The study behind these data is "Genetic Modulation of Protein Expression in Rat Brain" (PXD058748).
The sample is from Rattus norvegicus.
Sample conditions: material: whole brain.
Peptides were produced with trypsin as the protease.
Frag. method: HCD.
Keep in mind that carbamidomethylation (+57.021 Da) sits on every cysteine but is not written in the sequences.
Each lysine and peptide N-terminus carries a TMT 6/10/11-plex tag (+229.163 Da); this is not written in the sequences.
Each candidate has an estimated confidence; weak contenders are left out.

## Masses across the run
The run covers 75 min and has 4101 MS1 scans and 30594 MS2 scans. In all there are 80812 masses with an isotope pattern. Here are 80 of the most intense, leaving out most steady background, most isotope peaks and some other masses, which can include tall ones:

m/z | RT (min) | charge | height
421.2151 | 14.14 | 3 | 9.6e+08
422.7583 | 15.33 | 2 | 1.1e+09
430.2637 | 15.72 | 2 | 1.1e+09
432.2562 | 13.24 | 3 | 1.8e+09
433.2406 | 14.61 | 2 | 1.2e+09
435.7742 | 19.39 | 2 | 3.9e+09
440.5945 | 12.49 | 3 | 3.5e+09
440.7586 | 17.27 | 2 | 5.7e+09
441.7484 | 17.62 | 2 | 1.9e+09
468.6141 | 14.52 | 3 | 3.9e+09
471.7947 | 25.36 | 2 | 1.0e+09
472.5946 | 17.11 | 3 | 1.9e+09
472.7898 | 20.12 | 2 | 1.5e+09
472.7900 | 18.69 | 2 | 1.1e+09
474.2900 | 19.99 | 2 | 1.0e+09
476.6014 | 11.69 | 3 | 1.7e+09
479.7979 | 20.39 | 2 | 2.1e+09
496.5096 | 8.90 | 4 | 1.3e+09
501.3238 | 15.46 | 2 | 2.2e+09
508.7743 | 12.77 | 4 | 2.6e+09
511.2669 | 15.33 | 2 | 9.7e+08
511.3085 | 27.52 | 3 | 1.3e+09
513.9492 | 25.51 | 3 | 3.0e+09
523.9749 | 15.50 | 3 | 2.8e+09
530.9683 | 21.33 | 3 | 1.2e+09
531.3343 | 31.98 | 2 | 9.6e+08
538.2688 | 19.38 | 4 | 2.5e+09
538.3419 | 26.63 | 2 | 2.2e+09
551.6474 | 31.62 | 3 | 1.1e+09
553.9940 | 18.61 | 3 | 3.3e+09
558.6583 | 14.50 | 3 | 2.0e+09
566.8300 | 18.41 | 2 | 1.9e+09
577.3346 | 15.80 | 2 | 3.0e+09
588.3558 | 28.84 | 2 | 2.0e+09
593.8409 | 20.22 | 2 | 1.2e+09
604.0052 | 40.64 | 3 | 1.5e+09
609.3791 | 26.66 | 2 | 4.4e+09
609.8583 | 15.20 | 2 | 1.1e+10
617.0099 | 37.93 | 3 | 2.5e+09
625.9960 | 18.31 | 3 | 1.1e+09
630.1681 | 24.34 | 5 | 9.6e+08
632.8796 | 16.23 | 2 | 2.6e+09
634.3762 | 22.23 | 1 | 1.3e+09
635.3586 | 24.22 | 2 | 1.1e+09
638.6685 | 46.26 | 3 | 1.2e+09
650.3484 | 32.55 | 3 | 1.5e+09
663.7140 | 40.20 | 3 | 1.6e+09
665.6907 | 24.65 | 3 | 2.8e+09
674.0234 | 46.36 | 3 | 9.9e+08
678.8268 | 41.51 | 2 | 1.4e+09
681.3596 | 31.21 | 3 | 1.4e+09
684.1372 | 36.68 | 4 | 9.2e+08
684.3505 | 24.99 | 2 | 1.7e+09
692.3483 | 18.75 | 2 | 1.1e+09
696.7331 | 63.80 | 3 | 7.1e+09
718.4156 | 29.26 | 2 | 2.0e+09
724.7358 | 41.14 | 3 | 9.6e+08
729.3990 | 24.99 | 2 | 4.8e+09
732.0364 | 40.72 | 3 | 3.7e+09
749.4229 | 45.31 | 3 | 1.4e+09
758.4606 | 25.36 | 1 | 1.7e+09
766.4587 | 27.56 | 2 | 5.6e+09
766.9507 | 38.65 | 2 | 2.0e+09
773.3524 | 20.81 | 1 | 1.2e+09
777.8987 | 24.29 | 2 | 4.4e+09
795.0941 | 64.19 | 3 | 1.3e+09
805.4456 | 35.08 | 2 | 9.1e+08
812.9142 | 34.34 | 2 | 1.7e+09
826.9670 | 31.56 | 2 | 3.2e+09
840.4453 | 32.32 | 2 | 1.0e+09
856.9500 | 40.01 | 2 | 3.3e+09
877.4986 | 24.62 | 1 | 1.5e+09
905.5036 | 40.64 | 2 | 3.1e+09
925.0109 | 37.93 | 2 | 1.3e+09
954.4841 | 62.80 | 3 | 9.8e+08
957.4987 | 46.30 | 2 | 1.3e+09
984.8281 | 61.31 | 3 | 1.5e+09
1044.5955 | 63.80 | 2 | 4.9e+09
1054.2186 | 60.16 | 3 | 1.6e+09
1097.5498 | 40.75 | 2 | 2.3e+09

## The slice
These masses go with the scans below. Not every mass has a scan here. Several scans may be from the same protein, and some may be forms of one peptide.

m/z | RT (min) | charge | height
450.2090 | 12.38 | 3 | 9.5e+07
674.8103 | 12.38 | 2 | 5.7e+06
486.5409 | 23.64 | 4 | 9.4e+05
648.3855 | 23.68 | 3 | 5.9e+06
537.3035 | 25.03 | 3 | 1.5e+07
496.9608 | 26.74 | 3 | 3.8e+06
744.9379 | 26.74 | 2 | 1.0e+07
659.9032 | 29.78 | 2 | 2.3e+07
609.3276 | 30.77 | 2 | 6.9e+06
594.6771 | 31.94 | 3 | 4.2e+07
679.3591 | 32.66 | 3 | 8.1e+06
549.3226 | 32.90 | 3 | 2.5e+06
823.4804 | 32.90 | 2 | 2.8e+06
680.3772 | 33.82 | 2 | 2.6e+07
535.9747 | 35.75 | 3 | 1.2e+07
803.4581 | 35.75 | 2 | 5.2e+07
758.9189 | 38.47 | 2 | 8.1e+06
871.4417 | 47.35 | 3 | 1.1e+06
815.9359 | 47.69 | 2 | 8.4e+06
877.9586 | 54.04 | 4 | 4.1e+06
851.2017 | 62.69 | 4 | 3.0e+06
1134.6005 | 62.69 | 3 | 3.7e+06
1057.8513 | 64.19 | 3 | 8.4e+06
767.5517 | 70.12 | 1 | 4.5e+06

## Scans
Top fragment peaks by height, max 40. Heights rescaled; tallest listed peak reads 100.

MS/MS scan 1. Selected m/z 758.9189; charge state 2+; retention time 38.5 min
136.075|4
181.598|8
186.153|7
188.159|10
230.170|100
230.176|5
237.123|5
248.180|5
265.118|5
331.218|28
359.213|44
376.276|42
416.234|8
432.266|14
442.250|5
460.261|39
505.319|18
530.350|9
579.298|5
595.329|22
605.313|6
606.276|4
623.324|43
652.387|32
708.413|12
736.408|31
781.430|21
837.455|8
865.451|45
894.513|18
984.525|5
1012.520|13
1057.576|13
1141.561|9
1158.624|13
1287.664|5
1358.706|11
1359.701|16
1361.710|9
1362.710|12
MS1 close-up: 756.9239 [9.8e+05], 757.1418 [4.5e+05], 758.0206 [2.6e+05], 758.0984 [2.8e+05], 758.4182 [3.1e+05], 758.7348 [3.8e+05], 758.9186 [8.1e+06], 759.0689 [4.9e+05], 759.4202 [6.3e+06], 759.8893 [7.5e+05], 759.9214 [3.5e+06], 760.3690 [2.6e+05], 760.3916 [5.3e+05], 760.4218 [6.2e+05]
Likeliest peptide: ETYLEFEK [very high, 99%]
From: PH and SEC7 domain-containing protein 1 (Psd, Q9ESQ7)
Assignments: 136.075 = immonium Y; 230.170 = tag ion; 237.123 = int(TY-CO); 265.118 = int(TY); 331.218 = a1; 359.213 = b1; 376.276 = y1; 432.266 = a2; 442.250 = b2-H2O; 460.261 = b2; 505.319 = y2; 595.329 = a3; 605.313 = b3-H2O; 623.324 = b3; 652.387 = y3; 708.413 = a4; 736.408 = b4; 781.430 = y4; 837.455 = a5; 865.451 = b5; 894.513 = y5; 984.525 = a6; 1012.520 = b6; 1057.576 = y6; 1141.561 = b7; 1158.624 = y7

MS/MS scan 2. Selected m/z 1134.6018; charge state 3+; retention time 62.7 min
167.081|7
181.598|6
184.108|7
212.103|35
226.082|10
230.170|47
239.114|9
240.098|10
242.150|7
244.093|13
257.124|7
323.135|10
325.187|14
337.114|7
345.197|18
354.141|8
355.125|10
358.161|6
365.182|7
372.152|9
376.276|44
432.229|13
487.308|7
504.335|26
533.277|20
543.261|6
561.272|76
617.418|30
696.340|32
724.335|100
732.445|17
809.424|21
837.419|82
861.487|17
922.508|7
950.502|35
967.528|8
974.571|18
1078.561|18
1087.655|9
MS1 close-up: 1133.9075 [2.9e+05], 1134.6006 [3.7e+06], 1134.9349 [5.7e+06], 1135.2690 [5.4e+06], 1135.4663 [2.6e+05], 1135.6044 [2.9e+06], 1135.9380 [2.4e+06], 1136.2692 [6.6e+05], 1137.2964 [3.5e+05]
Likeliest peptide: DSEYLLQQNEPNLGLDQQLLEDLQK [very high, 99%]
From: ATP-dependent DNA/RNA helicase DHX36 (Dhx36, D4A2Z8)
Assignments: 184.108 = int(PN-CO); 212.103 = int(PN); 226.082 = int(NE-H2O); 230.170 = tag ion; 242.150 = int(LQ); 244.093 = int(NE); 257.124 = int(QQ); 325.187 = int(PNL); 345.197 = b1; 354.141 = int(QNE-H2O); 358.161 = int(LED); 372.152 = int(QNE); 376.276 = y1; 432.229 = b2; 487.308 = y2-NH3; 504.335 = y2; 533.277 = a3; 543.261 = b3-H2O; 561.272 = b3; 617.418 = y3; 696.340 = a4; 724.335 = b4; 732.445 = y4; 809.424 = a5; 837.419 = b5; 861.487 = y5; 922.508 = a6; 950.502 = b6; 974.571 = y6; 1078.561 = b7; 1087.655 = y7

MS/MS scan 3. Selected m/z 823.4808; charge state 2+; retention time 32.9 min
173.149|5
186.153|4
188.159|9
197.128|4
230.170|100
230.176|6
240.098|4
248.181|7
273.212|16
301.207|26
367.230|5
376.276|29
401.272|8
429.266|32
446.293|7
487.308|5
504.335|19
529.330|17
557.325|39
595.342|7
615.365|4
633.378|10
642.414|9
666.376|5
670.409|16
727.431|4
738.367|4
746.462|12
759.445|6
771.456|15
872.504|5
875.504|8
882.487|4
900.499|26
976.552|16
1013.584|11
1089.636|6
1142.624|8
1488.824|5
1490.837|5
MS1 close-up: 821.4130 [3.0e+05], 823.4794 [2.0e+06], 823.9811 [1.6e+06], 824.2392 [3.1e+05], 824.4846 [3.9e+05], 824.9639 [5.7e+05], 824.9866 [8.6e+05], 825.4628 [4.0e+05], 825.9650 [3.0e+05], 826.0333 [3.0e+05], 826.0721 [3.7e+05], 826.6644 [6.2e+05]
Likeliest peptide: AQQLTELEQK [very high, 99%]
From: Leucine zipper protein 2 (Luzp2, A0ABK0LMJ2)
Assignments: 230.170 = tag ion; 273.212 = a1; 301.207 = b1; 376.276 = y1; 401.272 = a2; 429.266 = b2; 487.308 = y2-NH3; 504.335 = y2; 529.330 = a3; 557.325 = b3; 615.365 = y3-H2O; 633.378 = y3; 642.414 = a4; 670.409 = b4; 746.462 = y4; 771.456 = b5; 872.504 = a6; 875.504 = y5; 882.487 = b6-H2O; 900.499 = b6; 976.552 = y6; 1013.584 = b7; 1089.636 = y7; 1142.624 = b8

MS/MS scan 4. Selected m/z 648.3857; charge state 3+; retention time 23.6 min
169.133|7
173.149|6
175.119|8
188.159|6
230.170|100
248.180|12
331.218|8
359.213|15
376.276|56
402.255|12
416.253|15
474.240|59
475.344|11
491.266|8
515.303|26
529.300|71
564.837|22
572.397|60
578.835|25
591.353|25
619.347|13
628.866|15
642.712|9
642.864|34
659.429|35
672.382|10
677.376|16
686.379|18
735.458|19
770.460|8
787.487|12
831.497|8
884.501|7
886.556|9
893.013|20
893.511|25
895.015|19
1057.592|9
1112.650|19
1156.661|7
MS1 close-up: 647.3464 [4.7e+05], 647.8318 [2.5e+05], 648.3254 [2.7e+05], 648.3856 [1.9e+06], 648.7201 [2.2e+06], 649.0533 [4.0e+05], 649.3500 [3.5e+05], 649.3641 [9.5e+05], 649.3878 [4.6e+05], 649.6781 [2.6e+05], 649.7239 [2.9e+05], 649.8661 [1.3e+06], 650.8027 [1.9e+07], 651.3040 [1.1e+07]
Likeliest peptide: EDKPEVQSPVK [very high, 99%]
From: (E3-independent) E2 ubiquitin-conjugating enzyme (Ube2o, A0A8I6A0W6)
Assignments: 230.170 = tag ion; 331.218 = a1; 359.213 = b1; 376.276 = y1; 416.253 = b3^2; 474.240 = b2; 475.344 = y2; 529.300 = b5^2; 572.397 = y3; 578.835 = b6^2; 642.712 = precursor-NH3^3; 642.864 = b7^2; 659.429 = y4; 677.376 = b8-H2O^2; 686.379 = b8^2; 735.458 = y9^2; 770.460 = y5-NH3; 787.487 = y5; 831.497 = b3; 886.556 = y6; 1057.592 = b5; 1112.650 = y8; 1156.661 = b6

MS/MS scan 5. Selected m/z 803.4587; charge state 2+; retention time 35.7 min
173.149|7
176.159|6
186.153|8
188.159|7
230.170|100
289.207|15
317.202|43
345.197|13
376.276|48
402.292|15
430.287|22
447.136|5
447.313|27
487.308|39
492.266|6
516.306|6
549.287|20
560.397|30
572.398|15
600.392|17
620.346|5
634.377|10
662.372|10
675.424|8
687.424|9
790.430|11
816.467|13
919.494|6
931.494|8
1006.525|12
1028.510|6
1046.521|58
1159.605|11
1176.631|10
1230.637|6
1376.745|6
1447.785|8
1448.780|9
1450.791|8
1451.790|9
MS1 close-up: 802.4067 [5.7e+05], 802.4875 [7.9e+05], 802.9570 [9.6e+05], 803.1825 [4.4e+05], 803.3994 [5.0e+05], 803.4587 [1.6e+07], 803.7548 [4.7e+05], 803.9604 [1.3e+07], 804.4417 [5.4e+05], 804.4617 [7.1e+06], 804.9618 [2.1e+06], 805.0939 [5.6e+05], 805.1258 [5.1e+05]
Likeliest peptide: SLGLSDEDIAK [very high, 98%]
From: Leucine--tRNA ligase, cytoplasmic (Lars1, Q5PPJ6)
Assignments: 230.170 = tag ion; 289.207 = a1; 317.202 = b1; 376.276 = y1; 402.292 = a2; 430.287 = b2; 447.136 = int(SDED); 447.313 = y2; 487.308 = b3; 560.397 = y3; 572.398 = a4; 600.392 = b4; 675.424 = y4; 687.424 = b5; 919.494 = y6; 931.494 = b7; 1006.525 = y7; 1028.510 = b8-H2O; 1046.521 = b8; 1159.605 = b9; 1176.631 = y9; 1230.637 = b10

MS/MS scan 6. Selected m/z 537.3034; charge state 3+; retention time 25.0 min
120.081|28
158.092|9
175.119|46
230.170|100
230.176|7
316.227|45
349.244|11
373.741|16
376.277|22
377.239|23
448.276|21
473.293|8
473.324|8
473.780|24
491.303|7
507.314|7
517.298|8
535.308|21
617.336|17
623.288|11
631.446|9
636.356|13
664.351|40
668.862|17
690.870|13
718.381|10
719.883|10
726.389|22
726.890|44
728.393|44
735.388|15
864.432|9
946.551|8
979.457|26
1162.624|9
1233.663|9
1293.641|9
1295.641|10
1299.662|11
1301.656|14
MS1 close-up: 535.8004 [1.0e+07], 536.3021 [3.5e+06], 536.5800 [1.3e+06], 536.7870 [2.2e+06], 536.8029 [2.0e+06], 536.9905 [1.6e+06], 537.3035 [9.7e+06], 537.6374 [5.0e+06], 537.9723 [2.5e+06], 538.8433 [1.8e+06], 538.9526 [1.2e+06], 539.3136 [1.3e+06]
Likeliest peptide: FASEAEDKVR [very high, 99%]
From: Leucine--tRNA ligase, cytoplasmic (Lars1, Q5PPJ6)
Assignments: 120.081 = immonium F; 158.092 = y1-NH3; 175.119 = y1; 230.170 = tag ion; 316.227 = y3^2; 349.244 = a1; 373.741 = y4^2; 377.239 = b1; 448.276 = b2; 473.293 = int(DK); 473.780 = y6^2; 507.314 = a3; 517.298 = b3-H2O; 535.308 = b3; 617.336 = y9^2; 631.446 = y3; 636.356 = a4; 664.351 = b4; 668.862 = b8^2; 735.388 = b5; 864.432 = b6; 946.551 = y6; 979.457 = b7; 1162.624 = y8; 1233.663 = y9

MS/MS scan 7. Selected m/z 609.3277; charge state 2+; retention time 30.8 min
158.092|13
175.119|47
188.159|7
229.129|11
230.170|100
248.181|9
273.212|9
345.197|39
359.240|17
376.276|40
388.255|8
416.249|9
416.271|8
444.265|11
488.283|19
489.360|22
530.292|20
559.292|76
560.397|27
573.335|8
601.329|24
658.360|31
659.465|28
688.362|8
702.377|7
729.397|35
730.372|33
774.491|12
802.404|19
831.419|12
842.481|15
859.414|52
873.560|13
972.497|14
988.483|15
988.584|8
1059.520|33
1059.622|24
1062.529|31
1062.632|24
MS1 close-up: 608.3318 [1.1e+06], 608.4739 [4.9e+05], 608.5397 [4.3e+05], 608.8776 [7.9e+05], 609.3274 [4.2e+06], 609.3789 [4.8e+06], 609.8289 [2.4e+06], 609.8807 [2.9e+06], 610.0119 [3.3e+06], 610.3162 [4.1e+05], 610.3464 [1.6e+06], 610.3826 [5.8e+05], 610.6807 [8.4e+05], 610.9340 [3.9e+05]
Likeliest peptide: WNAEELAR [very high, 99%]
From: NBAS subunit of NRZ tethering complex (Nbas, F1M0U5)
Assignments: 158.092 = y1-NH3; 175.119 = y1; 229.129 = y2-NH3; 230.170 = tag ion; 359.240 = y3; 388.255 = a1; 416.249 = b1; 488.283 = y4; 530.292 = b2; 573.335 = a3; 601.329 = b3; 688.362 = y6; 702.377 = a4; 730.372 = b4; 802.404 = y7; 831.419 = a5; 859.414 = b5; 972.497 = b6

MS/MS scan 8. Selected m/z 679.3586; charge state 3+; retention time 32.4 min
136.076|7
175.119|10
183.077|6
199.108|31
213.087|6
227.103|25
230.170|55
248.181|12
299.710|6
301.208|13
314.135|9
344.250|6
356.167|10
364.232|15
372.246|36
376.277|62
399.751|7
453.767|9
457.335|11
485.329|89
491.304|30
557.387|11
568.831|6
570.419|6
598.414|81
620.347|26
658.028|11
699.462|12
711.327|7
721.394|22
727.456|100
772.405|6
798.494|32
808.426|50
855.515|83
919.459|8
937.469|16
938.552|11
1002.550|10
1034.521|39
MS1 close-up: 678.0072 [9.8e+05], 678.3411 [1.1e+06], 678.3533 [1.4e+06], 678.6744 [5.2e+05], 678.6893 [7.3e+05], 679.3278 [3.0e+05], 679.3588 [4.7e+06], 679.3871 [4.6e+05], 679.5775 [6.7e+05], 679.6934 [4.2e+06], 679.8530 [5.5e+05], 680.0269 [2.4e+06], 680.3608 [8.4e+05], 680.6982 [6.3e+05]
Likeliest peptide: AALLEAGM(+15.99)PESTEDK [very high, 99%]
From: (E3-independent) E2 ubiquitin-conjugating enzyme (Ube2o, A0A8I6A0W6)
Assignments: 199.108 = int(PE-CO); 227.103 = int(PE); 230.170 = tag ion; 301.208 = b1; 314.135 = int(PES); 344.250 = a2; 372.246 = b2; 376.277 = y1; 457.335 = a3; 485.329 = b3; 491.304 = y2; 570.419 = a4; 598.414 = b4; 620.347 = y3; 658.028 = precursor-CH4SO^3; 699.462 = a5; 711.327 = y11-NH3^2; 721.394 = y4; 727.456 = b5; 798.494 = b6; 808.426 = y5; 855.515 = b7; 919.459 = y6-H2O; 937.469 = y6; 938.552 = b8-CH4SO; 1002.550 = b8; 1034.521 = y7

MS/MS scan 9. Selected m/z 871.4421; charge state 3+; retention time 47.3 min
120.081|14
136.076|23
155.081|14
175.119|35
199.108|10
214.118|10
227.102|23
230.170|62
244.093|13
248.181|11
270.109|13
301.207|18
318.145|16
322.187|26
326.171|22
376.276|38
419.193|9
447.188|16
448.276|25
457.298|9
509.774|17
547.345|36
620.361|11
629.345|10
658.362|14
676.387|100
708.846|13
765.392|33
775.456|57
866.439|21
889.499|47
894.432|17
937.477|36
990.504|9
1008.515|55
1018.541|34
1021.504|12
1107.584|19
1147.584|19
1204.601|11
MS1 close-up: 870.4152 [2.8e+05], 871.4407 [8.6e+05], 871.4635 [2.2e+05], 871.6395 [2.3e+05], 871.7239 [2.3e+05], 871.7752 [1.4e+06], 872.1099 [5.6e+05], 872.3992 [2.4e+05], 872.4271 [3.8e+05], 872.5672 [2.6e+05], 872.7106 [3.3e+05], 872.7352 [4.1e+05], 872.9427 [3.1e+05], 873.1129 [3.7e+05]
Likeliest peptide: AFVEVNEEGTEAVAATGSTITMR [very high, 99%]
From: Serpin B6 (Serpinb6a, A0ABK0LM84)
Assignments: 120.081 = immonium F; 175.119 = y1; 214.118 = int(VN); 230.170 = tag ion; 244.093 = int(NE); 301.207 = b1; 448.276 = b2; 547.345 = b3; 676.387 = b4; 765.392 = y7; 775.456 = b5; 866.439 = y8; 889.499 = b6; 937.477 = y9; 990.504 = y10-H2O; 1008.515 = y10; 1018.541 = b7; 1107.584 = y11; 1147.584 = b8; 1204.601 = b9

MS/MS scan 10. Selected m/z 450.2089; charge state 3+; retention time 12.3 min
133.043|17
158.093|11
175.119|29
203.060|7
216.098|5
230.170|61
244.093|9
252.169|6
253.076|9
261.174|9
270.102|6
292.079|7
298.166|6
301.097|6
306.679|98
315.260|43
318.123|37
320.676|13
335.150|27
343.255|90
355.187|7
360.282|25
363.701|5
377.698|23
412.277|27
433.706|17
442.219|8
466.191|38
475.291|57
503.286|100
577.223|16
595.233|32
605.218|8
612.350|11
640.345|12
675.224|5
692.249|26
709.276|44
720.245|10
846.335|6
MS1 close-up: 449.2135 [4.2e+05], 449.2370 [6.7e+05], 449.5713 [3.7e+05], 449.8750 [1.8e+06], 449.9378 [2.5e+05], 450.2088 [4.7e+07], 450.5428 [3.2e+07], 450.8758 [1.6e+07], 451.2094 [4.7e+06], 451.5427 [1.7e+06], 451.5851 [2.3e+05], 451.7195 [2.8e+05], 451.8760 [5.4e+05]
Likeliest peptide: LCHNEMCR [very high, 99%]
From: Complement C3 (C3, P01026)
Assignments: 133.043 = immonium C(cam); 158.093 = y1-NH3; 175.119 = y1; 216.098 = int(NE-CO); 230.170 = tag ion; 244.093 = int(NE); 292.079 = int(MC); 315.260 = a1; 318.123 = y2-NH3; 320.676 = b3^2; 335.150 = y2; 343.255 = b1; 377.698 = b4^2; 433.706 = b5-NH3^2; 442.219 = b5^2; 466.191 = y3; 475.291 = a2; 503.286 = b2; 577.223 = y4-H2O; 595.233 = y4; 612.350 = a3; 640.345 = b3; 692.249 = y5-NH3; 709.276 = y5; 846.335 = y6

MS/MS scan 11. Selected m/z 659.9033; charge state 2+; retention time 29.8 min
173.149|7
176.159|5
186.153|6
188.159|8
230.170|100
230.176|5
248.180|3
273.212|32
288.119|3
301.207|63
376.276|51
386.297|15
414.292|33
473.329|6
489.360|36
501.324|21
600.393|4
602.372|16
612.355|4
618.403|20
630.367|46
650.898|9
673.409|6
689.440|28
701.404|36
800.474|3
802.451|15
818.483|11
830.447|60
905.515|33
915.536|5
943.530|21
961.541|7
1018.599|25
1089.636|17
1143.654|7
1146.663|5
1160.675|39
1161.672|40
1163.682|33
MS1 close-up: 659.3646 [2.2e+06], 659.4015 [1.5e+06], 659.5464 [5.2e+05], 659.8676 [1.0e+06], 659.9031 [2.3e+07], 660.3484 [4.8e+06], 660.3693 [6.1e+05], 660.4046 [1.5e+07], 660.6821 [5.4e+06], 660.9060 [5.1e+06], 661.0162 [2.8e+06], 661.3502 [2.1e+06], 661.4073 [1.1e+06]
Likeliest peptide: ALSEAELK [very high, 99%]
From: PH and SEC7 domain-containing protein 1 (Psd, Q9ESQ7)
Assignments: 230.170 = tag ion; 273.212 = a1; 288.119 = int(SEA); 301.207 = b1; 376.276 = y1; 386.297 = a2; 414.292 = b2; 473.329 = a3; 489.360 = y2; 501.324 = b3; 600.393 = y3-H2O; 602.372 = a4; 612.355 = b4-H2O; 618.403 = y3; 630.367 = b4; 650.898 = precursor-H2O^2; 673.409 = a5; 689.440 = y4; 701.404 = b5; 800.474 = y5-H2O; 802.451 = a6; 818.483 = y5; 830.447 = b6; 905.515 = y6; 915.536 = a7; 943.530 = b7; 1018.599 = y7

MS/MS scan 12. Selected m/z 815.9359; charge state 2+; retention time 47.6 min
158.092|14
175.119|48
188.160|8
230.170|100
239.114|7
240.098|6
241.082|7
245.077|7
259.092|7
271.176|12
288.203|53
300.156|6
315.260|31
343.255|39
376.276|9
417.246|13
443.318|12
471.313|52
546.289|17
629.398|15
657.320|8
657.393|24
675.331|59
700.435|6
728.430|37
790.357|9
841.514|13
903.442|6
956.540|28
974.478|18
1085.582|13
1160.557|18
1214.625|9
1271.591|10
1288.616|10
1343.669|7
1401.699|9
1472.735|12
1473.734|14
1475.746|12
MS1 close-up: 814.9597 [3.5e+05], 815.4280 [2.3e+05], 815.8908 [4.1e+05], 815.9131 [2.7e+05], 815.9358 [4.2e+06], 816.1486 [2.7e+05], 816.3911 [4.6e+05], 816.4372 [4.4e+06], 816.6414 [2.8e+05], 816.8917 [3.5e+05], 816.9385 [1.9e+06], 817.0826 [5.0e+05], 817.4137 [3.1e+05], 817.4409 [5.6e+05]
Likeliest peptide: LQWAIDEEELR [very high, 99%]
From: PH and SEC7 domain-containing protein 1 (Psd, Q9ESQ7)
Assignments: 158.092 = y1-NH3; 175.119 = y1; 230.170 = tag ion; 241.082 = int(EE-H2O); 245.077 = int(DE); 259.092 = int(EE); 271.176 = y2-NH3; 288.203 = y2; 300.156 = int(AID); 315.260 = a1; 343.255 = b1; 417.246 = y3; 443.318 = a2; 471.313 = b2; 546.289 = y4; 629.398 = a3; 657.320 = y5-H2O; 657.393 = b3; 675.331 = y5; 700.435 = a4; 728.430 = b4; 790.357 = y6; 841.514 = b5; 903.442 = y7; 956.540 = b6; 974.478 = y8; 1085.582 = b7; 1160.557 = y9; 1214.625 = b8; 1271.591 = y10-NH3; 1288.616 = y10; 1343.669 = b9

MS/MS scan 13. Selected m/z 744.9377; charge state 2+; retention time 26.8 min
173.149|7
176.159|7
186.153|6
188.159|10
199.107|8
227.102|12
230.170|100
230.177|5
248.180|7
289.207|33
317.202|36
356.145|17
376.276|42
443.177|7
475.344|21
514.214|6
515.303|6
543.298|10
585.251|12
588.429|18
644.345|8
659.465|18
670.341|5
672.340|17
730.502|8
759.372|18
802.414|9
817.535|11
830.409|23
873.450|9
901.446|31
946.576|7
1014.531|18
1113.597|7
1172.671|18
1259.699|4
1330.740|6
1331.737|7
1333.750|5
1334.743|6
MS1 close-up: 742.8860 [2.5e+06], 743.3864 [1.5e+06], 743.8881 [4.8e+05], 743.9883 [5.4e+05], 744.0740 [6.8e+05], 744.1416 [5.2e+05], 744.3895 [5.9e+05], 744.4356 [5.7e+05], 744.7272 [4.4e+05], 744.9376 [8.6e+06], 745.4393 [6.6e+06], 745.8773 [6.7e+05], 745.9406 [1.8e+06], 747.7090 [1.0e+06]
Likeliest peptide: SPEESAALVK [very high, 99%]
From: Geranylgeranyl transferase type-2 subunit alpha (Rabggta, Q08602)
Assignments: 199.107 = int(PE-CO); 227.102 = int(PE); 230.170 = tag ion; 289.207 = a1; 317.202 = b1; 356.145 = int(PEE); 376.276 = y1; 443.177 = int(PEES); 475.344 = y2; 514.214 = int(PEESA); 515.303 = a3; 543.298 = b3; 585.251 = int(PEESAA); 588.429 = y3; 644.345 = a4; 659.465 = y4; 672.340 = b4; 730.502 = y5; 759.372 = b5; 802.414 = a6; 817.535 = y6; 830.409 = b6; 873.450 = a7; 901.446 = b7; 946.576 = y7; 1014.531 = b8; 1113.597 = b9; 1172.671 = y9

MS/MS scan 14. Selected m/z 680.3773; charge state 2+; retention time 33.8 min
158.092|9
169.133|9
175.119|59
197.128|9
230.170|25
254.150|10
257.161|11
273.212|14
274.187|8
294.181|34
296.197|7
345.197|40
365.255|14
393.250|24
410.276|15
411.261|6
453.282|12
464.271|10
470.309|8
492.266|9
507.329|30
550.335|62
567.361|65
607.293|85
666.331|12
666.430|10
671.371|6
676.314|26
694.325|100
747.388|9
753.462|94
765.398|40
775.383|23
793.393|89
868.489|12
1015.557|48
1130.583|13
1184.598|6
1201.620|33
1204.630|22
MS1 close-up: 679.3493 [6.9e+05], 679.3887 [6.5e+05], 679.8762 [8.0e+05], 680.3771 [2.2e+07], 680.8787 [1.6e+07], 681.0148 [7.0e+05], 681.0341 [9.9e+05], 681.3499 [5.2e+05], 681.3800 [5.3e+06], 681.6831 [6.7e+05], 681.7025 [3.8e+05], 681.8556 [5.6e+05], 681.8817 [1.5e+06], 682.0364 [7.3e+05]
Likeliest peptide: DFDSVPPVVR [very high, 99%]
From: Complement C3 (C3, P01026)
Assignments: 158.092 = y1-NH3; 169.133 = int(VP-CO); 175.119 = y1; 197.128 = int(VP); 230.170 = tag ion; 257.161 = y2-NH3; 274.187 = y2; 294.181 = int(VPP); 296.197 = int(PVV); 345.197 = b1; 393.250 = int(VPPV); 453.282 = y4-NH3; 464.271 = a2; 470.309 = y4; 492.266 = b2; 550.335 = y5-NH3; 567.361 = y5; 607.293 = b3; 666.331 = a4; 666.430 = y6; 671.371 = precursor-H2O^2; 676.314 = b4-H2O; 694.325 = b4; 753.462 = y7; 765.398 = a5; 775.383 = b5-H2O; 793.393 = b5; 868.489 = y8; 1015.557 = y9

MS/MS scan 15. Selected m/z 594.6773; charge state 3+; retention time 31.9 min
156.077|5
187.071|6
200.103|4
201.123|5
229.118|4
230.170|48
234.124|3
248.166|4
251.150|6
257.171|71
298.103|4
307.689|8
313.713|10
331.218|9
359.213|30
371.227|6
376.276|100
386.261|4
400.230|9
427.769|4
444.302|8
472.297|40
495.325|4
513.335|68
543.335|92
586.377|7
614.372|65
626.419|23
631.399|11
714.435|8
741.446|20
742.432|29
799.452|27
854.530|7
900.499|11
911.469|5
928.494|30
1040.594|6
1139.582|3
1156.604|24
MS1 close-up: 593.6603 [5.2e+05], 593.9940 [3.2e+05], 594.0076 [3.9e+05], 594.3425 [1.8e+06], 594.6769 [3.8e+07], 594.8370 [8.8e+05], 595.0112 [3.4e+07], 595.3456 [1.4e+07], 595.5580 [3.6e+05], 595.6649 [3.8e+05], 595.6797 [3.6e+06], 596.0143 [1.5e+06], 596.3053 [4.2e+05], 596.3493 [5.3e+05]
Likeliest peptide: ELAAQGELDLHK [very high, 99%]
From: Phosphodiesterase (Pde1a, A0A8I5Y792)
Assignments: 187.071 = int(GE); 200.103 = int(AQ); 201.123 = int(LD-CO); 229.118 = int(LD); 230.170 = tag ion; 251.150 = int(LH); 257.171 = y2^2; 313.713 = y3^2; 331.218 = a1; 359.213 = b1; 371.227 = y4^2; 376.276 = y1; 427.769 = y5^2; 444.302 = a2; 472.297 = b2; 495.325 = y2-H2O; 513.335 = y2; 543.335 = b3; 586.377 = a4; 614.372 = b4; 626.419 = y3; 714.435 = a5; 741.446 = y4; 742.432 = b5; 799.452 = b6; 854.530 = y5; 900.499 = a7; 911.469 = b7-NH3; 928.494 = b7; 1040.594 = y7; 1139.582 = b9-NH3; 1156.604 = b9

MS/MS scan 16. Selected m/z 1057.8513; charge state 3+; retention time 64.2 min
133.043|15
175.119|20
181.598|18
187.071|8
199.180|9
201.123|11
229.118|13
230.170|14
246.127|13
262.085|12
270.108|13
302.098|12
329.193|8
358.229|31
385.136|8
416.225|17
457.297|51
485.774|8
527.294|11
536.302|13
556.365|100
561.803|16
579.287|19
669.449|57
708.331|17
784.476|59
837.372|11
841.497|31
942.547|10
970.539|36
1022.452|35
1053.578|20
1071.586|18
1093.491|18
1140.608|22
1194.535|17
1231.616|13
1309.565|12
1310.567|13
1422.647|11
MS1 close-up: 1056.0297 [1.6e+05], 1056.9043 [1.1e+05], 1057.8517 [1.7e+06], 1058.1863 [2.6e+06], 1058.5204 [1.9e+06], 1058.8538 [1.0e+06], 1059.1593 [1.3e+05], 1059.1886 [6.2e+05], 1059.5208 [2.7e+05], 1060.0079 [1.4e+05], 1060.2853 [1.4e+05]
Likeliest peptide: QVVIDGETCLLDILDTAGQEEYSAM(+15.99)R [high, 90%]
From: Isoform 2B of GTPase KRas (Kras, P08644-2) (or a close relative)
Assignments: 133.043 = immonium C(cam); 175.119 = y1; 187.071 = int(GE); 201.123 = int(ID-CO); 229.118 = int(ID); 230.170 = tag ion; 262.085 = int(TC); 302.098 = int(DGE); 329.193 = y3-CH4SO; 358.229 = b1; 416.225 = y4-CH4SO; 457.297 = b2; 556.365 = b3; 579.287 = y5-CH4SO; 669.449 = b4; 708.331 = y6-CH4SO; 784.476 = b5; 837.372 = y7-CH4SO; 841.497 = b6; 942.547 = a7; 970.539 = b7; 1022.452 = y9-CH4SO; 1053.578 = b8-H2O; 1071.586 = b8; 1093.491 = y10-CH4SO; 1194.535 = y21^2; 1231.616 = b9; 1309.565 = y12-CH4SO; 1310.567 = y12-CH4SO isotope; 1422.647 = y13-CH4SO

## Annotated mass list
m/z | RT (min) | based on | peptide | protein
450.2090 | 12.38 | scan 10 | LCHNEMCR | C3
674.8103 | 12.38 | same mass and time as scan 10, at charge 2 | LCHNEMCR | C3
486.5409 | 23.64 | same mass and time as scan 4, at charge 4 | EDKPEVQSPVK | Ube2o
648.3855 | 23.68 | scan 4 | EDKPEVQSPVK | Ube2o
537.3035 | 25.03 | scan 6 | FASEAEDKVR | Lars1
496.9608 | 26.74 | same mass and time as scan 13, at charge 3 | SPEESAALVK | Rabggta
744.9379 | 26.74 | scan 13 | SPEESAALVK | Rabggta
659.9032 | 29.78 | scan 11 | ALSEAELK | Psd
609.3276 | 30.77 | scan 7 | WNAEELAR | Nbas
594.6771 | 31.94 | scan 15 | ELAAQGELDLHK | Pde1a
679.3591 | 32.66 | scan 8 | AALLEAGM(+15.99)PESTEDK | Ube2o
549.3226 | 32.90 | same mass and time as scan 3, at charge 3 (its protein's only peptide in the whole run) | AQQLTELEQK | Luzp2 (rests on one peptide)
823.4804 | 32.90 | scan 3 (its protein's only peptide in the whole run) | AQQLTELEQK | Luzp2 (rests on one peptide)
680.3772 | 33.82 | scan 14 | DFDSVPPVVR | C3
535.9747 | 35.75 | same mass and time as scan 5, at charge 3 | SLGLSDEDIAK | Lars1
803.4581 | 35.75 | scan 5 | SLGLSDEDIAK | Lars1
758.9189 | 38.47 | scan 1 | ETYLEFEK | Psd
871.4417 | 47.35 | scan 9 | AFVEVNEEGTEAVAATGSTITMR | Serpinb6a
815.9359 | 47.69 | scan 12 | LQWAIDEEELR | Psd
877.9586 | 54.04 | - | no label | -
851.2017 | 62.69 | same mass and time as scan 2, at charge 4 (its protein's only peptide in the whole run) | DSEYLLQQNEPNLGLDQQLLEDLQK | Dhx36 (rests on one peptide)
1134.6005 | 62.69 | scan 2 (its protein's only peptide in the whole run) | DSEYLLQQNEPNLGLDQQLLEDLQK | Dhx36 (rests on one peptide)
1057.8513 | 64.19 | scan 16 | QVVIDGETCLLDILDTAGQEEYSAM(+15.99)R | Kras (or a close relative)
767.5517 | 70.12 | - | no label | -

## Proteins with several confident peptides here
- Scans 1, 11 and 12: 3 peptides of PH and SEC7 domain-containing protein 1 (Psd, Q9ESQ7). These scans cover residues 333-343, 432-439 and 567-574 of its 649 residues.
- Scans 4 and 8: 2 peptides of (E3-independent) E2 ubiquitin-conjugating enzyme (Ube2o, A0A8I6A0W6). These scans cover residues 889-899 and 1277-1291 of its 1291 residues.
- Scans 5 and 6: 2 peptides of Leucine--tRNA ligase, cytoplasmic (Lars1, Q5PPJ6). These scans cover residues 165-175 and 1042-1051 of its 1178 residues.
- Scans 10 and 14: 2 peptides of Complement C3 (C3, P01026). These scans cover residues 1245-1254 and 1505-1512 of its 1663 residues.